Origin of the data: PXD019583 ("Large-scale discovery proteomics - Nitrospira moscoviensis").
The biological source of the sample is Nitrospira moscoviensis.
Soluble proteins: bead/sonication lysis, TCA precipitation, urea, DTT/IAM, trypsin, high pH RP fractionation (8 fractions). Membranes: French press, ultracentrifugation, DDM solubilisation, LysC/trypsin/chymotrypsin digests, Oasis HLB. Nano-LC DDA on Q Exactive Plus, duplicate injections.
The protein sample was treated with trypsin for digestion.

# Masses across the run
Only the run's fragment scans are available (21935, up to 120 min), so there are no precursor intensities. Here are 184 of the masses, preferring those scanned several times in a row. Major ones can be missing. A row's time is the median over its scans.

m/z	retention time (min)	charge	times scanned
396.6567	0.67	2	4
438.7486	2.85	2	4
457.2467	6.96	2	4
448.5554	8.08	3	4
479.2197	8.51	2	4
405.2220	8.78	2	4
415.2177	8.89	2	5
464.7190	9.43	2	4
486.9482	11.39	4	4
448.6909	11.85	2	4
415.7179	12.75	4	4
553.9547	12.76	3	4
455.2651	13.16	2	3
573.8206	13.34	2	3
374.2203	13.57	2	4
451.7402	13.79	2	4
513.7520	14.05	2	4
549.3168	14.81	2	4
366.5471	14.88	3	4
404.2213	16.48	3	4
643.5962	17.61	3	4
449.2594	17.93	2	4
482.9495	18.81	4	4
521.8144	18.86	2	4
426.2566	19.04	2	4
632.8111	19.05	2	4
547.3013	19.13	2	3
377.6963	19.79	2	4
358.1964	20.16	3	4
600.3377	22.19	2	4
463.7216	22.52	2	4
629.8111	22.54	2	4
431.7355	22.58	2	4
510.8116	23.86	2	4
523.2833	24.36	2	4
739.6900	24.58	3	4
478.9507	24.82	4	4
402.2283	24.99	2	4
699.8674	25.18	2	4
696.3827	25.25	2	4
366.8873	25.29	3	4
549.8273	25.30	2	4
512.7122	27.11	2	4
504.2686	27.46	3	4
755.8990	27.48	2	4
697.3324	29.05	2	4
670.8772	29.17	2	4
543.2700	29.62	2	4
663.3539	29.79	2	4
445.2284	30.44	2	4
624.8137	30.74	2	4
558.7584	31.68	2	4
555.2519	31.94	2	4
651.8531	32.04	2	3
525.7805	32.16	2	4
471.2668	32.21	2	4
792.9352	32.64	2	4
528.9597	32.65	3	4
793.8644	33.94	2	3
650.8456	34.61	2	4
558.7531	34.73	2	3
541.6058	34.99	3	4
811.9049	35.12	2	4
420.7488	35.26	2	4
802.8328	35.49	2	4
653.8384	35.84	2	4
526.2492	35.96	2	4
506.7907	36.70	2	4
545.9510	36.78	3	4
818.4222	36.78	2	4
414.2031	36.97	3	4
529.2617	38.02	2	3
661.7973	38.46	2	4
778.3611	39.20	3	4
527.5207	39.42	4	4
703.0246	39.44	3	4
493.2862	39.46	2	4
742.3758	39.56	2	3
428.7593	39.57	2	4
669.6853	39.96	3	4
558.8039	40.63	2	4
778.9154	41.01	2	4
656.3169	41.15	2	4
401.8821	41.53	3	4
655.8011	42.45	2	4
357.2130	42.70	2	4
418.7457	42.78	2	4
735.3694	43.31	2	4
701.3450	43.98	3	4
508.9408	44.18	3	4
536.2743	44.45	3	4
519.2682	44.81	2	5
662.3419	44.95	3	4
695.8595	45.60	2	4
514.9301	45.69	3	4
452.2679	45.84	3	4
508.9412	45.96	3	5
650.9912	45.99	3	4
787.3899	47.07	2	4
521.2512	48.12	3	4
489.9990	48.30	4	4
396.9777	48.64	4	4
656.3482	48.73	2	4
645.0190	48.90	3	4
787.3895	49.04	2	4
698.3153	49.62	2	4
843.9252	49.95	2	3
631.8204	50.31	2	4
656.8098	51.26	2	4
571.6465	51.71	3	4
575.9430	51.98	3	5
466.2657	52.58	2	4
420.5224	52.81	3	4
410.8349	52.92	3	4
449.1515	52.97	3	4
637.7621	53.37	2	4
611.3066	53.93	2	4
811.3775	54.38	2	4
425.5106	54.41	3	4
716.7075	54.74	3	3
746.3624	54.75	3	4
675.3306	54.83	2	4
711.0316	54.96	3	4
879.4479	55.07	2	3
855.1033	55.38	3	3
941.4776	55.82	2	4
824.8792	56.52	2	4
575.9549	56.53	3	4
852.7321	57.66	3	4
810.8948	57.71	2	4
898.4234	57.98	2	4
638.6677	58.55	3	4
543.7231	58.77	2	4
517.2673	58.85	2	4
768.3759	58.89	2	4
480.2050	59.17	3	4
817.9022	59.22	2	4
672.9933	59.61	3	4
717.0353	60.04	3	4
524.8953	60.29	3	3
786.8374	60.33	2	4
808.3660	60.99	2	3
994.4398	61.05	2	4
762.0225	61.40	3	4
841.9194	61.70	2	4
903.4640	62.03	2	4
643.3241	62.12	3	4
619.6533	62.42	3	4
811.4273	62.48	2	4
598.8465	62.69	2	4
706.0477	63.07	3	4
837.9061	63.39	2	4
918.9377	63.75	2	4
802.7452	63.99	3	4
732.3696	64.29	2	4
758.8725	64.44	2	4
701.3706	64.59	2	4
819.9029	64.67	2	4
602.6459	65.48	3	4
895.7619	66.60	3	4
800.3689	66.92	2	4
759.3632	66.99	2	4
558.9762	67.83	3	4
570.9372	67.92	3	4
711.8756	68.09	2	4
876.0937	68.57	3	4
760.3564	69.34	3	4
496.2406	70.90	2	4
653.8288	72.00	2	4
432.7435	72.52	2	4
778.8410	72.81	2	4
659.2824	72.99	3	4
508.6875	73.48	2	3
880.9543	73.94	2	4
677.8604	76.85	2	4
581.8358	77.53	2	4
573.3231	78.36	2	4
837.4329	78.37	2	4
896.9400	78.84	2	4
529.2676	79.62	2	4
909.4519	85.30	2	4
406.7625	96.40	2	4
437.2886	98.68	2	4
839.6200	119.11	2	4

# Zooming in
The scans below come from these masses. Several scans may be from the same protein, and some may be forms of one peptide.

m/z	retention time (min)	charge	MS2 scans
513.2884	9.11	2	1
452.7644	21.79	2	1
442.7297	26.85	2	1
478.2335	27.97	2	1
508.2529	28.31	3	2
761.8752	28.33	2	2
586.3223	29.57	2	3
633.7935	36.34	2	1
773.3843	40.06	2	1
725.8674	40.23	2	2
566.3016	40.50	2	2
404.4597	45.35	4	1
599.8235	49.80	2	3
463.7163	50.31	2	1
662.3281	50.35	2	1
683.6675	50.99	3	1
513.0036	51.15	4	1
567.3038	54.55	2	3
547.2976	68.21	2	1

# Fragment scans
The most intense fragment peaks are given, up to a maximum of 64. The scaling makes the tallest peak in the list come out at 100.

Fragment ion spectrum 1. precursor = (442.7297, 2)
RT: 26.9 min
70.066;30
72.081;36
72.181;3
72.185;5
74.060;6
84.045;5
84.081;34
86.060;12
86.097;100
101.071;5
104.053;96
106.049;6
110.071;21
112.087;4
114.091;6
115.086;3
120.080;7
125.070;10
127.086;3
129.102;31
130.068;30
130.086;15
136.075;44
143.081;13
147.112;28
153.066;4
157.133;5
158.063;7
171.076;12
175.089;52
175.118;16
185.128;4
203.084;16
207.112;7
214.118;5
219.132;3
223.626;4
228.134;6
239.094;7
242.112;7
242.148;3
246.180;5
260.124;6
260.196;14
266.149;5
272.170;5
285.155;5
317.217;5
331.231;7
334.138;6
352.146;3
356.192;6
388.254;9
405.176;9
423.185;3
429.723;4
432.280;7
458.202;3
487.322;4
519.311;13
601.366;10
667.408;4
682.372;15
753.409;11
Interpretation: MAYSTALK
Confidence in the match: 99%
Interpreted peaks: 147.11 y1 +K | 260.20 y2 +L | 331.23 y3 +A | 432.28 y4 +T | 519.31 y5 +S | 682.37 y6 +Y | 753.41 y7 +A | 203.08 b2 +MA | 129.10 y1-H2O | 130.09 y1-NH3 | 175.09 a2 | 157.13 int AL-CO | 185.13 int AL | 242.11 int STA-H2O | 260.12 int STA | 334.14 int YST-H2O | 352.15 int YST | 423.19 int AYST | 74.06 immonium T | 84.08 immonium K-NH3 | 86.10 immonium L/I | 104.05 immonium M | 136.08 immonium Y

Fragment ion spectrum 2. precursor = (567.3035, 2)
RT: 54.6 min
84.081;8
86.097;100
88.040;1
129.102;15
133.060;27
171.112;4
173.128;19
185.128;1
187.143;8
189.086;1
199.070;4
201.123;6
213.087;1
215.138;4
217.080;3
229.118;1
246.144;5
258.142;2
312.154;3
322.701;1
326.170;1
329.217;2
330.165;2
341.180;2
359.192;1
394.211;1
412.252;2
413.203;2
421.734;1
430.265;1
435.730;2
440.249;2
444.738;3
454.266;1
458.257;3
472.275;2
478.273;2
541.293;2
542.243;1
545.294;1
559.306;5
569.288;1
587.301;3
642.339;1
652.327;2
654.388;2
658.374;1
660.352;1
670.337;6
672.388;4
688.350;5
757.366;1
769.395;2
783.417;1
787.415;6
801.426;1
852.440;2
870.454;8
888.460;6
Interpretation: SLKETLDTLGG
Confidence in the match: 99%
Interpreted peaks: 133.06 y2 +GG | 246.14 y3 +L | 201.12 b2 +SL | 329.22 b3 +K | 458.26 b4 +E | 559.31 b5 +T | 672.39 b6 +L | 787.42 b7 +D | 394.21 b7++ | 888.46 b8 +T | 444.74 b8++ | 440.25 b4-H2O | 541.29 b5-H2O | 870.45 b8-H2O | 435.73 b8-H2O++ | 173.13 a2 | 430.27 a4 | 171.11 int LG | 187.14 int TL-CO | 189.09 int DT-CO | 199.07 int DT-H2O | 215.14 int TL | 217.08 int DT | 229.12 int LD | 258.14 int KE | 312.15 int TLD-H2O | 330.17 int TLD | 341.18 int KET-H2O | 359.19 int KET | 472.28 int LKET | 84.08 immonium K-NH3 | 86.10 immonium L/I | 88.04 immonium D

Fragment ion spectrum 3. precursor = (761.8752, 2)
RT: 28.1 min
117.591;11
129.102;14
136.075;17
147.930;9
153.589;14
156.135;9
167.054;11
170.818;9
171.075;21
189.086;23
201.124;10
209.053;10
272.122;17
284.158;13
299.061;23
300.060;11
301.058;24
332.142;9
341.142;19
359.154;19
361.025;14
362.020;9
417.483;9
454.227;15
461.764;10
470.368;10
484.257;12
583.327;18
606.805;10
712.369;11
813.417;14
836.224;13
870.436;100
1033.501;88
Interpretation: TSTSLYGTEVHATR
Confidence in the match: 99%
Interpreted peaks: 484.26 y4 | 583.33 y5 +V | 712.37 y6 +E | 813.42 y7 +T | 870.44 y8 +G | 1033.50 y9 +Y | 189.09 b2 +TS | 171.08 b2-H2O | 272.12 b3-H2O | 359.15 b4-H2O | 201.12 int SL | 136.08 immonium Y

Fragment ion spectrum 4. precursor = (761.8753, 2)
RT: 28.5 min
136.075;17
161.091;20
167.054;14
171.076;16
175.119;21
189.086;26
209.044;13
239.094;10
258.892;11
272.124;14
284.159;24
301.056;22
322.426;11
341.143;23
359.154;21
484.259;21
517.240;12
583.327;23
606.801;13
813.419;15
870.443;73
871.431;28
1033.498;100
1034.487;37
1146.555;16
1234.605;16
The same precursor as scan 3 and at about the same time. Shared peaks include scan 3's b2, y4, y5, y7, y8 and y9.
Interpretation: TSTSLYGTEVHATR
Confidence in the match: 99%
Interpreted peaks: 175.12 y1 +R | 484.26 y4 +HAT | 583.33 y5 +V | 813.42 y7 +TE | 870.44 y8 +G | 1033.50 y9 +Y | 189.09 b2 +TS | 171.08 b2-H2O | 272.12 b3-H2O | 359.15 b4-H2O | 161.09 a2 | 136.08 immonium Y

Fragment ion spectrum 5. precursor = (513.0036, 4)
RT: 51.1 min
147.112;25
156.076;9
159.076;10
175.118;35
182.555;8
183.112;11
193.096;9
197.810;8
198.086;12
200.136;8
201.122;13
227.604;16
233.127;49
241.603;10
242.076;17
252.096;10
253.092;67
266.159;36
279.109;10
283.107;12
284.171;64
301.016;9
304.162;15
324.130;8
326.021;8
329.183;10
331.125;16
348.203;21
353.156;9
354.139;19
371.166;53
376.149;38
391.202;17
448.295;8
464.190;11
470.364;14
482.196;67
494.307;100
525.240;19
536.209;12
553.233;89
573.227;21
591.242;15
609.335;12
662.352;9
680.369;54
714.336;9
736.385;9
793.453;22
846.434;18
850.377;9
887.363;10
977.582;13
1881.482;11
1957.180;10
Interpretation: HDTQAPYDGSALIADPIHK
Confidence in the match: 99%
Interpreted peaks: 147.11 y1 +K | 284.17 y2 +H | 494.31 y4 +PI | 609.34 y5 +D | 680.37 y6 +A | 793.45 y7 +I | 977.58 y9 +AL | 253.09 b2 +HD | 354.14 b3 +T | 482.20 b4 +Q | 241.60 b4++ | 553.23 b5 +A | 266.16 y2-H2O | 662.35 y6-H2O | 464.19 b4-H2O | 536.21 b5-NH3 | 525.24 a5 | 159.08 int SA | 329.18 int GSAL | 331.13 int DGSA | 348.20 int PIH | 376.15 int PYD | 591.24 int PYDGSA

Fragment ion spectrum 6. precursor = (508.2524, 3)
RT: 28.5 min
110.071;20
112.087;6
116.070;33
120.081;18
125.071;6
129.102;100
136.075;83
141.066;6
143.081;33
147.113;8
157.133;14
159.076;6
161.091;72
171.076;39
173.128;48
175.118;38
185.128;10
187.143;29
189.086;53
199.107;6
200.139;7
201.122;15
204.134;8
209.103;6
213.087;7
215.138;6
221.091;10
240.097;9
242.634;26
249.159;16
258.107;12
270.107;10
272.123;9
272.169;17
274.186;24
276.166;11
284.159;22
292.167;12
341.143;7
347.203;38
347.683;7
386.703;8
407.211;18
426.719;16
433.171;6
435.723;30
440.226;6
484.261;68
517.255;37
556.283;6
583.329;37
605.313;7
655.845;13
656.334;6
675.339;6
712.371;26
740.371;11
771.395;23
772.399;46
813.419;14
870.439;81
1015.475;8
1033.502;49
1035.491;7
Same neutral mass as scan 3, in a different charge state and at about the same time. Recurring here: scan 3's b2, y4, y5, y6, y7, y8 and y9.
Interpretation: TSTSLYGTEVHATR
Confidence in the match: 99%
Interpreted peaks: 175.12 y1 +R | 276.17 y2 +T | 347.20 y3 +A | 484.26 y4 +H | 242.63 y4++ | 583.33 y5 +V | 292.17 y5++ | 712.37 y6 +E | 813.42 y7 +T | 407.21 y7++ | 870.44 y8 +G | 435.72 y8++ | 1033.50 y9 +Y | 517.26 y9++ | 189.09 b2 +TS | 347.68 y6-H2O++ | 426.72 y8-H2O++ | 171.08 b2-H2O | 272.12 b3-H2O | 161.09 a2 | 141.07 int GT-H2O | 159.08 int GT | 173.13 int SL-CO | 201.12 int SL | 209.10 int HA | 221.09 int YG | 110.07 immonium H | 112.09 immonium R-NH3 | 136.08 immonium Y

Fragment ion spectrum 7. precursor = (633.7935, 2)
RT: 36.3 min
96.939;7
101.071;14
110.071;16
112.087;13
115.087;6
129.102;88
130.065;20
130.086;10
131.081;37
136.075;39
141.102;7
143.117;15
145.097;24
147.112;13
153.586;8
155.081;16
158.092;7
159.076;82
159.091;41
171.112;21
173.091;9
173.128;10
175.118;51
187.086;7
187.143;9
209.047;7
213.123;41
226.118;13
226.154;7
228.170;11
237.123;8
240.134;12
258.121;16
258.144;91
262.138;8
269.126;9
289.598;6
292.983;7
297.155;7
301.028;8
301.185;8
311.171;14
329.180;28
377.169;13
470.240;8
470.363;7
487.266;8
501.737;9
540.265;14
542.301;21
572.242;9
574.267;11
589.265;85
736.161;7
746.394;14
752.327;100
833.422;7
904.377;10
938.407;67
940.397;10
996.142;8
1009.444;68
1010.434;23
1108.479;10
Interpretation: SAVAWYGNNER
Confidence in the match: 99%
Interpreted peaks: 175.12 y1 +R | 589.27 y5 | 752.33 y6 +Y | 938.41 y7 +W | 1009.44 y8 +A | 159.08 b2 +SA | 258.14 b3 +V | 329.18 b4 +A | 158.09 y1-NH3 | 572.24 y5-NH3 | 240.13 b3-H2O | 311.17 b4-H2O | 131.08 a2 | 301.19 a4 | 143.12 int AV-CO | 171.11 int AV | 258.12 int AW | 112.09 immonium R-NH3 | 136.08 immonium Y | 159.09 immonium W

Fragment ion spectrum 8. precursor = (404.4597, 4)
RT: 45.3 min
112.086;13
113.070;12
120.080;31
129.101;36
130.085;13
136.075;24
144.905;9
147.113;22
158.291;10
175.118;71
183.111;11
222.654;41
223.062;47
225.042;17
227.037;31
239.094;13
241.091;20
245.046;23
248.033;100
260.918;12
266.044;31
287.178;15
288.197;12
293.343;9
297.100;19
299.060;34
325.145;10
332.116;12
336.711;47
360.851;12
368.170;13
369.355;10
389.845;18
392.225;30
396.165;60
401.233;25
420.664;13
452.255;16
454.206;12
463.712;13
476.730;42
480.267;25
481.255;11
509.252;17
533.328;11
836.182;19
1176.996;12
Interpretation: EFHLEGTEVEIRR
Confidence in the match: 99%
Interpreted peaks: 175.12 y1 +R | 222.65 y3++ +IR | 287.18 y4++ +E | 336.71 y5++ +V | 401.23 y6++ +E | 480.27 y8++ +GT | 392.23 y6-H2O++ | 396.17 b3-H2O | 509.25 b4-H2O | 112.09 immonium R-NH3 | 120.08 immonium F

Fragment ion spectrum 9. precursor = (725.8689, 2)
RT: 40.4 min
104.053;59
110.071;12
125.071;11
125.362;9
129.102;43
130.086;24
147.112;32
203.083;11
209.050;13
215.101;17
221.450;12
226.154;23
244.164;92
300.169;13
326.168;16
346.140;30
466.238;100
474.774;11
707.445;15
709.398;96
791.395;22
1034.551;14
Interpretation: VDMAPLDPRPDPK
Confidence in the match: 99%
Interpreted peaks: 147.11 y1 +K | 244.16 y2 +P | 709.40 y6 | 1034.55 y9 +PLD | 215.10 b2 +VD | 346.14 b3 +M | 129.10 y1-H2O | 130.09 y1-NH3 | 226.15 y2-H2O | 203.08 int MA | 326.17 int PLD | 466.24 int DPRP | 104.05 immonium M

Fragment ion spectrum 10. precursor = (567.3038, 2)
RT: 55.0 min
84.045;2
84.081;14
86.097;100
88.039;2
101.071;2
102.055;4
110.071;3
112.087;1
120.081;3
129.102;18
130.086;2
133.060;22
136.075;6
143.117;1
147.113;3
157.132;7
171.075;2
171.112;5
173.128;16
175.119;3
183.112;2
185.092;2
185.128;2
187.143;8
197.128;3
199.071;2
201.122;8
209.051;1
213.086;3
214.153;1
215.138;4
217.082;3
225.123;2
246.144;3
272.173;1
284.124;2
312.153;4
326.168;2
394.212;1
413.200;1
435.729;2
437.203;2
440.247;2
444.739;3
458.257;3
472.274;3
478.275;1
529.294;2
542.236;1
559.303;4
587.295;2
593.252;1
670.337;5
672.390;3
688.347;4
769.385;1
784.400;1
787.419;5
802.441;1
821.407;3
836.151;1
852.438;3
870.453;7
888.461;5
The same precursor as scan 2 and at about the same time. Recurring here: that scan's b5, b6, b7, b7++, b8, b8++, y2 and y3.
Interpretation: SLKETLDTLGG
Confidence in the match: 99%
Interpreted peaks: 133.06 y2 +GG | 246.14 y3 +L | 201.12 b2 +SL | 458.26 b4 +KE | 559.30 b5 +T | 672.39 b6 +L | 787.42 b7 +D | 394.21 b7++ | 888.46 b8 +T | 444.74 b8++ | 183.11 b2-H2O | 440.25 b4-H2O | 870.45 b8-H2O | 435.73 b8-H2O++ | 173.13 a2 | 143.12 int LG-CO | 171.11 int LG | 187.14 int TL-CO | 197.13 int TL-H2O | 199.07 int DT-H2O | 215.14 int TL | 217.08 int DT | 472.27 int LKET | 84.05 immonium E-H2O | 84.08 immonium K-NH3 | 86.10 immonium L/I | 88.04 immonium D | 102.06 immonium E

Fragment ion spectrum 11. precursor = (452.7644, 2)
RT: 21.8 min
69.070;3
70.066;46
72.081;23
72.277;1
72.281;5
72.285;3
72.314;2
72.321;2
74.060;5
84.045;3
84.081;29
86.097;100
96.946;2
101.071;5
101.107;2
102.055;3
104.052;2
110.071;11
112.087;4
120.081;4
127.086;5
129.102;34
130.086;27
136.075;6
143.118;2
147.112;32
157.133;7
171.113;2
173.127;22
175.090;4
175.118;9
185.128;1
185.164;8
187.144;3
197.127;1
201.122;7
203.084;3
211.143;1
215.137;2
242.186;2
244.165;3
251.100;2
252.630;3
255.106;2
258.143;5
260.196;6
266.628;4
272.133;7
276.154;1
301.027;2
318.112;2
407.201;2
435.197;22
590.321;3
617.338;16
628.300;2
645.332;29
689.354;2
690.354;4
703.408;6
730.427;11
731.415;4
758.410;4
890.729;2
Interpretation: RDYPLIK
Confidence in the match: 95%
Interpreted peaks: 147.11 y1 +K | 260.20 y2 +I | 272.13 b2 +RD | 435.20 b3 +Y | 266.63 b4++ +P | 645.33 b5 +L | 758.41 b6 +I | 129.10 y1-H2O | 130.09 y1-NH3 | 242.19 y2-H2O | 255.11 b2-NH3 | 628.30 b5-NH3 | 407.20 a3 | 617.34 a5 | 730.43 a6 | 211.14 int PL | 70.07 immonium P | 84.08 immonium K-NH3 | 86.10 immonium L/I | 101.11 immonium K | 112.09 immonium R-NH3 | 136.08 immonium Y

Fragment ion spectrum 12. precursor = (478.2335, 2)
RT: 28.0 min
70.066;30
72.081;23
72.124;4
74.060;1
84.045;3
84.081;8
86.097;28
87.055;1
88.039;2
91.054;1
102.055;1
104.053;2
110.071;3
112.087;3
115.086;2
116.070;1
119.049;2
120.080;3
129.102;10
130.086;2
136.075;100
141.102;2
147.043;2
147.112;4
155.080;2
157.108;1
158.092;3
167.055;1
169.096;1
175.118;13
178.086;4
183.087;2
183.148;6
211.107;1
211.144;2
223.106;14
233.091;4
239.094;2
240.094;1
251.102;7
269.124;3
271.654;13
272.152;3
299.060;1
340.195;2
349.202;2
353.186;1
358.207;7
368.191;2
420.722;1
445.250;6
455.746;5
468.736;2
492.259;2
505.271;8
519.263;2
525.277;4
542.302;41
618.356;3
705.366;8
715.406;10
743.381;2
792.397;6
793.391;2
Interpretation: YSYPGNVR
Confidence in the match: 99%
Interpreted peaks: 175.12 y1 +R | 445.25 y4 +GNV | 542.30 y5 +P | 271.65 y5++ | 705.37 y6 +Y | 353.19 y6++ | 792.40 y7 +S | 251.10 b2 +YS | 157.11 y1-H2O | 158.09 y1-NH3 | 525.28 y5-NH3 | 233.09 b2-H2O | 223.11 a2 | 155.08 int PG | 269.12 int PGN | 368.19 int PGNV | 70.07 immonium P | 72.08 immonium V | 87.06 immonium N | 112.09 immonium R-NH3 | 136.08 immonium Y

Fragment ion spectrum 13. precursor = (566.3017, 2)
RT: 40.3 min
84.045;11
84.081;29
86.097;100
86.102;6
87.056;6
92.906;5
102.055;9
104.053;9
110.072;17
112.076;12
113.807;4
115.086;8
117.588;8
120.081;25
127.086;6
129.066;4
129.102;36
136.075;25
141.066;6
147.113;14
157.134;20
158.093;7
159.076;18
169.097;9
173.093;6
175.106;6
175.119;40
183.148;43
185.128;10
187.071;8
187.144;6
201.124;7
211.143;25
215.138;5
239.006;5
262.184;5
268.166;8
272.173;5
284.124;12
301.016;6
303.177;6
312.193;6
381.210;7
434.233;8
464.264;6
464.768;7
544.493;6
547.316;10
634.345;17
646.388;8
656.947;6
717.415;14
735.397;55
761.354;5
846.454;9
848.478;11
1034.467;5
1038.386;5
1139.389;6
Interpretation: DAPLTSLSTAR
Confidence in the match: 99%
Interpreted peaks: 175.12 y1 +R | 434.23 y4 +STA | 547.32 y5 +L | 634.35 y6 +S | 735.40 y7 +T | 848.48 y8 +L | 187.07 b2 +DA | 284.12 b3 +P | 158.09 y1-NH3 | 464.26 y9-H2O++ | 159.08 a2 | 312.19 int PLT | 86.10 immonium L/I | 464.77 y9-H2O++ isotope

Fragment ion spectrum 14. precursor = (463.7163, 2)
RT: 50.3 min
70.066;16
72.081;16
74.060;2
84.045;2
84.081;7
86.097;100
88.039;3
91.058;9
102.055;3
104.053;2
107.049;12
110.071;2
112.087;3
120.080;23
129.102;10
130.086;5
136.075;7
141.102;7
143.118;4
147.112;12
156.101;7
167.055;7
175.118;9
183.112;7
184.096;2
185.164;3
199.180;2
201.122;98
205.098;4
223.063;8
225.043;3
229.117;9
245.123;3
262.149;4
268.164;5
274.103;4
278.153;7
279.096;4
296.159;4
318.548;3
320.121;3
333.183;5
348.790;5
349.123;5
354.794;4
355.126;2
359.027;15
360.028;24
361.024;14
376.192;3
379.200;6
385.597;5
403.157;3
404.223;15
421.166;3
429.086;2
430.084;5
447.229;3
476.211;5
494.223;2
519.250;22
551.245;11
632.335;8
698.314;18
Interpretation: DIFGDTMK
Confidence in the match: 99%
Interpreted peaks: 147.11 y1 +K | 278.15 y2 +M | 379.20 y3 +T | 494.22 y4 +D | 551.25 y5 +G | 698.31 y6 +F | 229.12 b2 +DI | 129.10 y1-H2O | 130.09 y1-NH3 | 476.21 y4-H2O | 88.04 a1 | 201.12 a2 | 205.10 int FG | 274.10 int GDT | 320.12 int FGD | 74.06 immonium T | 84.08 immonium K-NH3 | 86.10 immonium L/I | 104.05 immonium M | 120.08 immonium F

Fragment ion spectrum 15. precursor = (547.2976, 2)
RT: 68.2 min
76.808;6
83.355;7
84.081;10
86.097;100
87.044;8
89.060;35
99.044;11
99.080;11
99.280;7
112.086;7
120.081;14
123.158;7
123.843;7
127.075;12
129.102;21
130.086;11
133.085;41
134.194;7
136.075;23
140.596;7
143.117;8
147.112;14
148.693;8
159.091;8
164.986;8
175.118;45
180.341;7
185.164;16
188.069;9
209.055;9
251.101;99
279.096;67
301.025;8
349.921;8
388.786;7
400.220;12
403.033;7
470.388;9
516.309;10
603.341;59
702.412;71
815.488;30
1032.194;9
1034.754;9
Interpretation: DYIVSVLER
Confidence in the match: 99%
Interpreted peaks: 175.12 y1 +R | 516.31 y4 +VLE | 603.34 y5 +S | 702.41 y6 +V | 815.49 y7 +I | 279.10 b2 +DY | 400.22 y3-NH3 | 251.10 a2 | 86.10 immonium L/I | 112.09 immonium R-NH3 | 136.08 immonium Y

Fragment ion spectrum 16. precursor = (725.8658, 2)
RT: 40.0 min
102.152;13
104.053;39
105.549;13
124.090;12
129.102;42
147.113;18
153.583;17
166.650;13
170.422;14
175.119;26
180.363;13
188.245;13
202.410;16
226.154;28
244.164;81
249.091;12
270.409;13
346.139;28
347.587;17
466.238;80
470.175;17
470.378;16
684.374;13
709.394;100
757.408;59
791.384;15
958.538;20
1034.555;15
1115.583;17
The same precursor as scan 9 and at about the same time. The peaks in common include scan 9's b3, y1, y2, y6 and y9.
Interpretation: VDMAPLDPRPDPK
Confidence in the match: 90%
Interpreted peaks: 147.11 y1 +K | 244.16 y2 +P | 709.39 y6 | 1034.56 y9 +PLD | 346.14 b3 +VDM | 129.10 y1-H2O | 226.15 y2-H2O | 466.24 int DPRP | 104.05 immonium M

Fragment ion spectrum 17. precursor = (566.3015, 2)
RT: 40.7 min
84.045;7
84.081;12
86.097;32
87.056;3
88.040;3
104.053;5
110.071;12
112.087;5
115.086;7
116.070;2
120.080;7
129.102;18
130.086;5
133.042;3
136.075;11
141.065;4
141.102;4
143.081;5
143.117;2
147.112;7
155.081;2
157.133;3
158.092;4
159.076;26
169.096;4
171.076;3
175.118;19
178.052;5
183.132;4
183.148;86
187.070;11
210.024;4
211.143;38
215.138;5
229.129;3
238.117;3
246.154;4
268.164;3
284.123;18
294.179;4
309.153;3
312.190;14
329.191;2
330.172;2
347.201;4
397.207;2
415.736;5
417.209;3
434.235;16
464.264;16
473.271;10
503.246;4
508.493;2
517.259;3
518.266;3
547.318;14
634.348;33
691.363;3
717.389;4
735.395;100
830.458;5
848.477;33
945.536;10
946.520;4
The same precursor as scan 13 and at about the same time. Recurring here: scan 13's b2, b3, y1, y4, y5, y6, y7 and y8.
Interpretation: DAPLTSLSTAR
Confidence in the match: 99%
Interpreted peaks: 175.12 y1 +R | 246.15 y2 +A | 347.20 y3 +T | 434.24 y4 +S | 547.32 y5 +L | 634.35 y6 +S | 735.40 y7 +T | 848.48 y8 +L | 945.54 y9 +P | 473.27 y9++ | 187.07 b2 +DA | 284.12 b3 +P | 397.21 b4 +L | 158.09 y1-NH3 | 229.13 y2-NH3 | 329.19 y3-H2O | 330.17 y3-NH3 | 417.21 y4-NH3 | 717.39 y7-H2O | 415.74 y8-H2O++ | 464.26 y9-H2O++ | 88.04 a1 | 159.08 a2 | 141.10 int AP-CO | 169.10 int AP | 183.15 int PL-CO | 211.14 int PL | 215.14 int LT | 294.18 int PLT-H2O | 312.19 int PLT | 86.10 immonium L/I | 112.09 immonium R-NH3

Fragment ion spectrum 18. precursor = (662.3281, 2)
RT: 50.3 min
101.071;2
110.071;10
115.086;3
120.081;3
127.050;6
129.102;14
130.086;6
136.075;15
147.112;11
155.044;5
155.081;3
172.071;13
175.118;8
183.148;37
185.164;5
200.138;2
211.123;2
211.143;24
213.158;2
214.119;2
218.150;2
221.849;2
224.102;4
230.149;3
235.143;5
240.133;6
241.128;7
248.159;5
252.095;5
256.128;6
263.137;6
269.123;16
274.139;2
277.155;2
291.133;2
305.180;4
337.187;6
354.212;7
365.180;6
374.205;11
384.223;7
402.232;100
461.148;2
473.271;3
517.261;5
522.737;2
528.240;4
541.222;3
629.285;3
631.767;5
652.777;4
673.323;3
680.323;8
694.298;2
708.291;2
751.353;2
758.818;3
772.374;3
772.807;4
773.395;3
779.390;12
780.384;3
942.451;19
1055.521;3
Interpretation: GNPLYVYDPGTK
Confidence in the match: 99%
Interpreted peaks: 147.11 y1 +K | 248.16 y2 +T | 305.18 y3 +G | 402.23 y4 +P | 517.26 y5 +D | 680.32 y6 +Y | 779.39 y7 +V | 942.45 y8 +Y | 172.07 b2 +GN | 269.12 b3 +P | 129.10 y1-H2O | 130.09 y1-NH3 | 230.15 y2-H2O | 384.22 y4-H2O | 155.04 b2-NH3 | 252.10 b3-NH3 | 365.18 b4-NH3 | 528.24 b5-NH3 | 241.13 a3 | 155.08 int PG | 183.15 int PL-CO | 211.14 int PL | 235.14 int YV-CO | 256.13 int PGT | 263.14 int YV | 277.16 int LY | 374.21 int PLY | 473.27 int PLYV | 541.22 int YVYD | 136.08 immonium Y

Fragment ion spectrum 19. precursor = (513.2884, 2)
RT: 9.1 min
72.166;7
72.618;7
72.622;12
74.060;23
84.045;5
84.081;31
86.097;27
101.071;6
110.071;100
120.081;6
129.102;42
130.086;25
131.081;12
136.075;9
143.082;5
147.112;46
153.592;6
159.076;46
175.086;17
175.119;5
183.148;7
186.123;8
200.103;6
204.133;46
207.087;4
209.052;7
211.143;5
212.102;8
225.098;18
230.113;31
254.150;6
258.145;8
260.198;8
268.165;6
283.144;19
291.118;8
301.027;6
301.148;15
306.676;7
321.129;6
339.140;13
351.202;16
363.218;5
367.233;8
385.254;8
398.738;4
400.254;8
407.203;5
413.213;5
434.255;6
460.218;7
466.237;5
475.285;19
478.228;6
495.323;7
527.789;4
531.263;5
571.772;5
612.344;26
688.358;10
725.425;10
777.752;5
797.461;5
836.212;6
Interpretation: TGAALHSQLK
Confidence in the match: 99%
Interpreted peaks: 147.11 y1 +K | 260.20 y2 +L | 475.29 y4 +SQ | 612.34 y5 +H | 306.68 y5++ | 725.43 y6 +L | 363.22 y6++ | 398.74 y7++ +A | 434.26 y8++ +A | 159.08 b2 +TG | 230.11 b3 +A | 301.15 b4 +A | 129.10 y1-H2O | 130.09 y1-NH3 | 212.10 b3-H2O | 74.06 a1 | 131.08 a2 | 143.08 int AA | 200.10 int GAA | 207.09 int HS-H2O | 225.10 int HS | 466.24 int LHSQ | 84.05 immonium Q-NH3 | 84.08 immonium K-NH3 | 86.10 immonium L/I | 101.07 immonium Q | 110.07 immonium H

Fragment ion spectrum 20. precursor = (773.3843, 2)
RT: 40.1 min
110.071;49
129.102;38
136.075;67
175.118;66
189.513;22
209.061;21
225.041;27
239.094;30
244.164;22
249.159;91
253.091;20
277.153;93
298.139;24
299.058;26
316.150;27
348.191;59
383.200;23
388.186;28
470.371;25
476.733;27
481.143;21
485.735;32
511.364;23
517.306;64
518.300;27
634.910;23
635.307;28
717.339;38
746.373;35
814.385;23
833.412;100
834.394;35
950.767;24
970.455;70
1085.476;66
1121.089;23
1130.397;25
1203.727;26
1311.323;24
Interpretation: IYALDHSNDAALSR
Confidence in the match: 99%
Interpreted peaks: 175.12 y1 +R | 517.31 y5 | 746.37 y7 +ND | 833.41 y8 +S | 970.46 y9 +H | 485.74 y9++ | 1085.48 y10 +D | 635.31 y12++ +AL | 277.15 b2 +IY | 348.19 b3 +A | 476.73 y9-H2O++ | 249.16 a2 | 253.09 int DH | 110.07 immonium H | 136.08 immonium Y

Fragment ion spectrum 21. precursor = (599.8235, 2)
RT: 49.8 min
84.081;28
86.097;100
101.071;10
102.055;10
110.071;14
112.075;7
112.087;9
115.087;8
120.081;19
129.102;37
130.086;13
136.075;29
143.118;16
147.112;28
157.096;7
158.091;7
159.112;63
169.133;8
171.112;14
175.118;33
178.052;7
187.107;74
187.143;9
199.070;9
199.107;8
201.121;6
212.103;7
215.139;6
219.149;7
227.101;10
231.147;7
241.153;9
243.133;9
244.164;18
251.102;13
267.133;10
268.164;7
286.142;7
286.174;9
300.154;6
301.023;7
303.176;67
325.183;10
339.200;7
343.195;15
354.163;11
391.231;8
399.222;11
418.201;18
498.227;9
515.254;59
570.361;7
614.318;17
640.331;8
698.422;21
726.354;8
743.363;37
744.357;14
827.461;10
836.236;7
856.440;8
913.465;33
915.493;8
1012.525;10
Interpretation: SVVGIEVPN(deam)GAR
Confidence in the match: 99%
Interpreted peaks: 175.12 y1 +R | 303.18 y3 +GA | 418.20 y4 +N(deam) | 515.25 y5 +P | 614.32 y6 +V | 743.36 y7 +E | 856.44 y8 +I | 913.47 y9 +G | 1012.53 y10 +V | 187.11 b2 +SV | 286.17 b3 +V | 343.20 b4 +G | 158.09 y1-NH3 | 498.23 y5-NH3 | 268.16 b3-H2O | 325.18 b4-H2O | 159.11 a2 | 129.10 int VG-CO | 143.12 int GI-CO | 157.10 int VG | 171.11 int GI | 215.14 int IE-CO | 243.13 int IE | 300.15 int GIE | 399.22 int VGIE | 86.10 immonium L/I | 102.06 immonium E | 112.09 immonium R-NH3

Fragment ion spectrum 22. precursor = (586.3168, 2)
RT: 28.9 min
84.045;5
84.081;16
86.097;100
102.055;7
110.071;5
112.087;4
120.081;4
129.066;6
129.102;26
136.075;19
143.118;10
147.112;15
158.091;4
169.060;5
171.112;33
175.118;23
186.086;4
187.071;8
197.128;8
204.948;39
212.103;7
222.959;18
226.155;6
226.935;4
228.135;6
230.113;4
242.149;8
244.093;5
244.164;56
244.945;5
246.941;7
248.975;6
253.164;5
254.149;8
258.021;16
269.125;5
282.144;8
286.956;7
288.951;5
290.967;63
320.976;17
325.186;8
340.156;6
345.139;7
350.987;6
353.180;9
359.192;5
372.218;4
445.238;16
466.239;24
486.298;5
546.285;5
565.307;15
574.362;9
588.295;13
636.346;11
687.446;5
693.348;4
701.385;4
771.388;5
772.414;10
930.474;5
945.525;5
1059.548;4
Interpretation: LGAGTALTQDPK
Confidence in the match: 99%
Interpreted peaks: 147.11 y1 +K | 244.16 y2 +P | 359.19 y3 +D | 588.30 y5 +TQ | 701.39 y6 +L | 772.41 y7 +A | 930.47 y9 +GT | 171.11 b2 +LG | 242.15 b3 +A | 129.10 y1-H2O | 226.16 y2-H2O | 143.12 a2 | 186.09 int GAG | 212.10 int AGT-H2O | 230.11 int AGT | 345.14 int TQD | 84.05 immonium Q-NH3 | 84.08 immonium K-NH3 | 86.10 immonium L/I

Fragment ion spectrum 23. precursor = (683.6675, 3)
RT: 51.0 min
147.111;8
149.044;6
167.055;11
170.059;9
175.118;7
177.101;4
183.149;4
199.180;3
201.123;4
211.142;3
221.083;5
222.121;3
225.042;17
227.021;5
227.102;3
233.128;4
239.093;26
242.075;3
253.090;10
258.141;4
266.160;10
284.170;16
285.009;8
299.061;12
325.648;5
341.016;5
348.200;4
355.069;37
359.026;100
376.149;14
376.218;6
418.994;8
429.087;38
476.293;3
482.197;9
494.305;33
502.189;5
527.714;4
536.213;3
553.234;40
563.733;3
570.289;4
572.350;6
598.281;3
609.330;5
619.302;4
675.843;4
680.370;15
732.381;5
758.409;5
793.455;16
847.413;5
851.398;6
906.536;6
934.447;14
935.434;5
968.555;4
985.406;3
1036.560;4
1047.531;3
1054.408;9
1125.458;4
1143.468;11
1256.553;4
The same neutral mass as scan 5, in a different charge state and at about the same time. Recurring here: scan 5's b4, b5, y1, y2, y4, y5, y6 and y7.
Interpretation: HDTQAPYDGSALIADPIHK
Confidence in the match: 99%
Interpreted peaks: 147.11 y1 +K | 284.17 y2 +H | 494.31 y4 +PI | 609.33 y5 +D | 680.37 y6 +A | 793.46 y7 +I | 906.54 y8 +L | 253.09 b2 +HD | 482.20 b4 +TQ | 553.23 b5 +A | 325.65 b6++ +P | 985.41 b9 +YDG | 1143.47 b11 +SA | 1256.55 b12 +L | 266.16 y2-H2O | 476.29 y4-H2O | 536.21 b5-NH3 | 1054.41 b10-H2O | 527.71 b10-H2O++ | 1125.46 b11-H2O | 348.20 int PIH | 376.15 int PYD

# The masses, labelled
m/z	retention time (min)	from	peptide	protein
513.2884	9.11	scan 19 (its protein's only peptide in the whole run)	TGAALHSQLK	LysM domain-containing protein (A0A0K2GFM2) (rests on one peptide)
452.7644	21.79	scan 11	RDYPLIK	Sigma-54 dependent transcriptional regulator (A0A0K2GHD4)
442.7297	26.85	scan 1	MAYSTALK	HD/PDEase domain-containing protein (A0A0K2GH56)
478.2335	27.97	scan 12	YSYPGNVR	Sigma-54 dependent transcriptional regulator (A0A0K2GHD4)
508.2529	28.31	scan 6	TSTSLYGTEVHATR	devR
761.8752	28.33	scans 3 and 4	TSTSLYGTEVHATR	devR
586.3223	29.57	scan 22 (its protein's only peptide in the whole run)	LGAGTALTQDPK	BioF2-like acetyltransferase domain-containing protein (A0A0K2GFP5) (rests on one peptide)
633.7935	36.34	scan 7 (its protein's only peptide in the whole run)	SAVAWYGNNER	Predicted 3'-5' exonuclease PolB-like domain-containing protein (A0A0K2GCQ3) (rests on one peptide)
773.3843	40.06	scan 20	IYALDHSNDAALSR	HD/PDEase domain-containing protein (A0A0K2GH56)
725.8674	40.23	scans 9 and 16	VDMAPLDPRPDPK	HD/PDEase domain-containing protein (A0A0K2GH56)
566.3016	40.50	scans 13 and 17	DAPLTSLSTAR	Sigma-54 dependent transcriptional regulator (A0A0K2GHD4)
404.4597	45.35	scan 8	EFHLEGTEVEIRR	SpoVT-AbrB domain-containing protein (A0A0K2GA82)
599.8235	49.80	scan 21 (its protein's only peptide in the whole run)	SVVGIEVPN(deam)GAR	ftsK (rests on one peptide)
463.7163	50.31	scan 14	DIFGDTMK	HD/PDEase domain-containing protein (A0A0K2GH56)
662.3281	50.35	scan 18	GNPLYVYDPGTK	HD/PDEase domain-containing protein (A0A0K2GH56)
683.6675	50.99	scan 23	HDTQAPYDGSALIADPIHK	HD/PDEase domain-containing protein (A0A0K2GH56)
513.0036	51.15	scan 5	HDTQAPYDGSALIADPIHK	HD/PDEase domain-containing protein (A0A0K2GH56)
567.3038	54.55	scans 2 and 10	SLKETLDTLGG	cld2
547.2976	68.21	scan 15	DYIVSVLER	Sigma-54 dependent transcriptional regulator (A0A0K2GHD4)

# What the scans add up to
- Scans 1, 5, 9, 14, 16, 18, 20 and 23: 6 peptides of HD/PDEase domain-containing protein (NITMOv2_3545, A0A0K2GH56). These scans cover residues 5-23, 287-294, 350-357, 392-404, 408-419 and 442-455 of its 472 residues.
- Scans 11, 12, 13, 15 and 17: 4 peptides of Sigma-54 dependent transcriptional regulator (NITMOv2_3630, A0A0K2GHD4). These scans cover residues 192-198, 355-362, 418-428 and 434-442 of its 482 residues.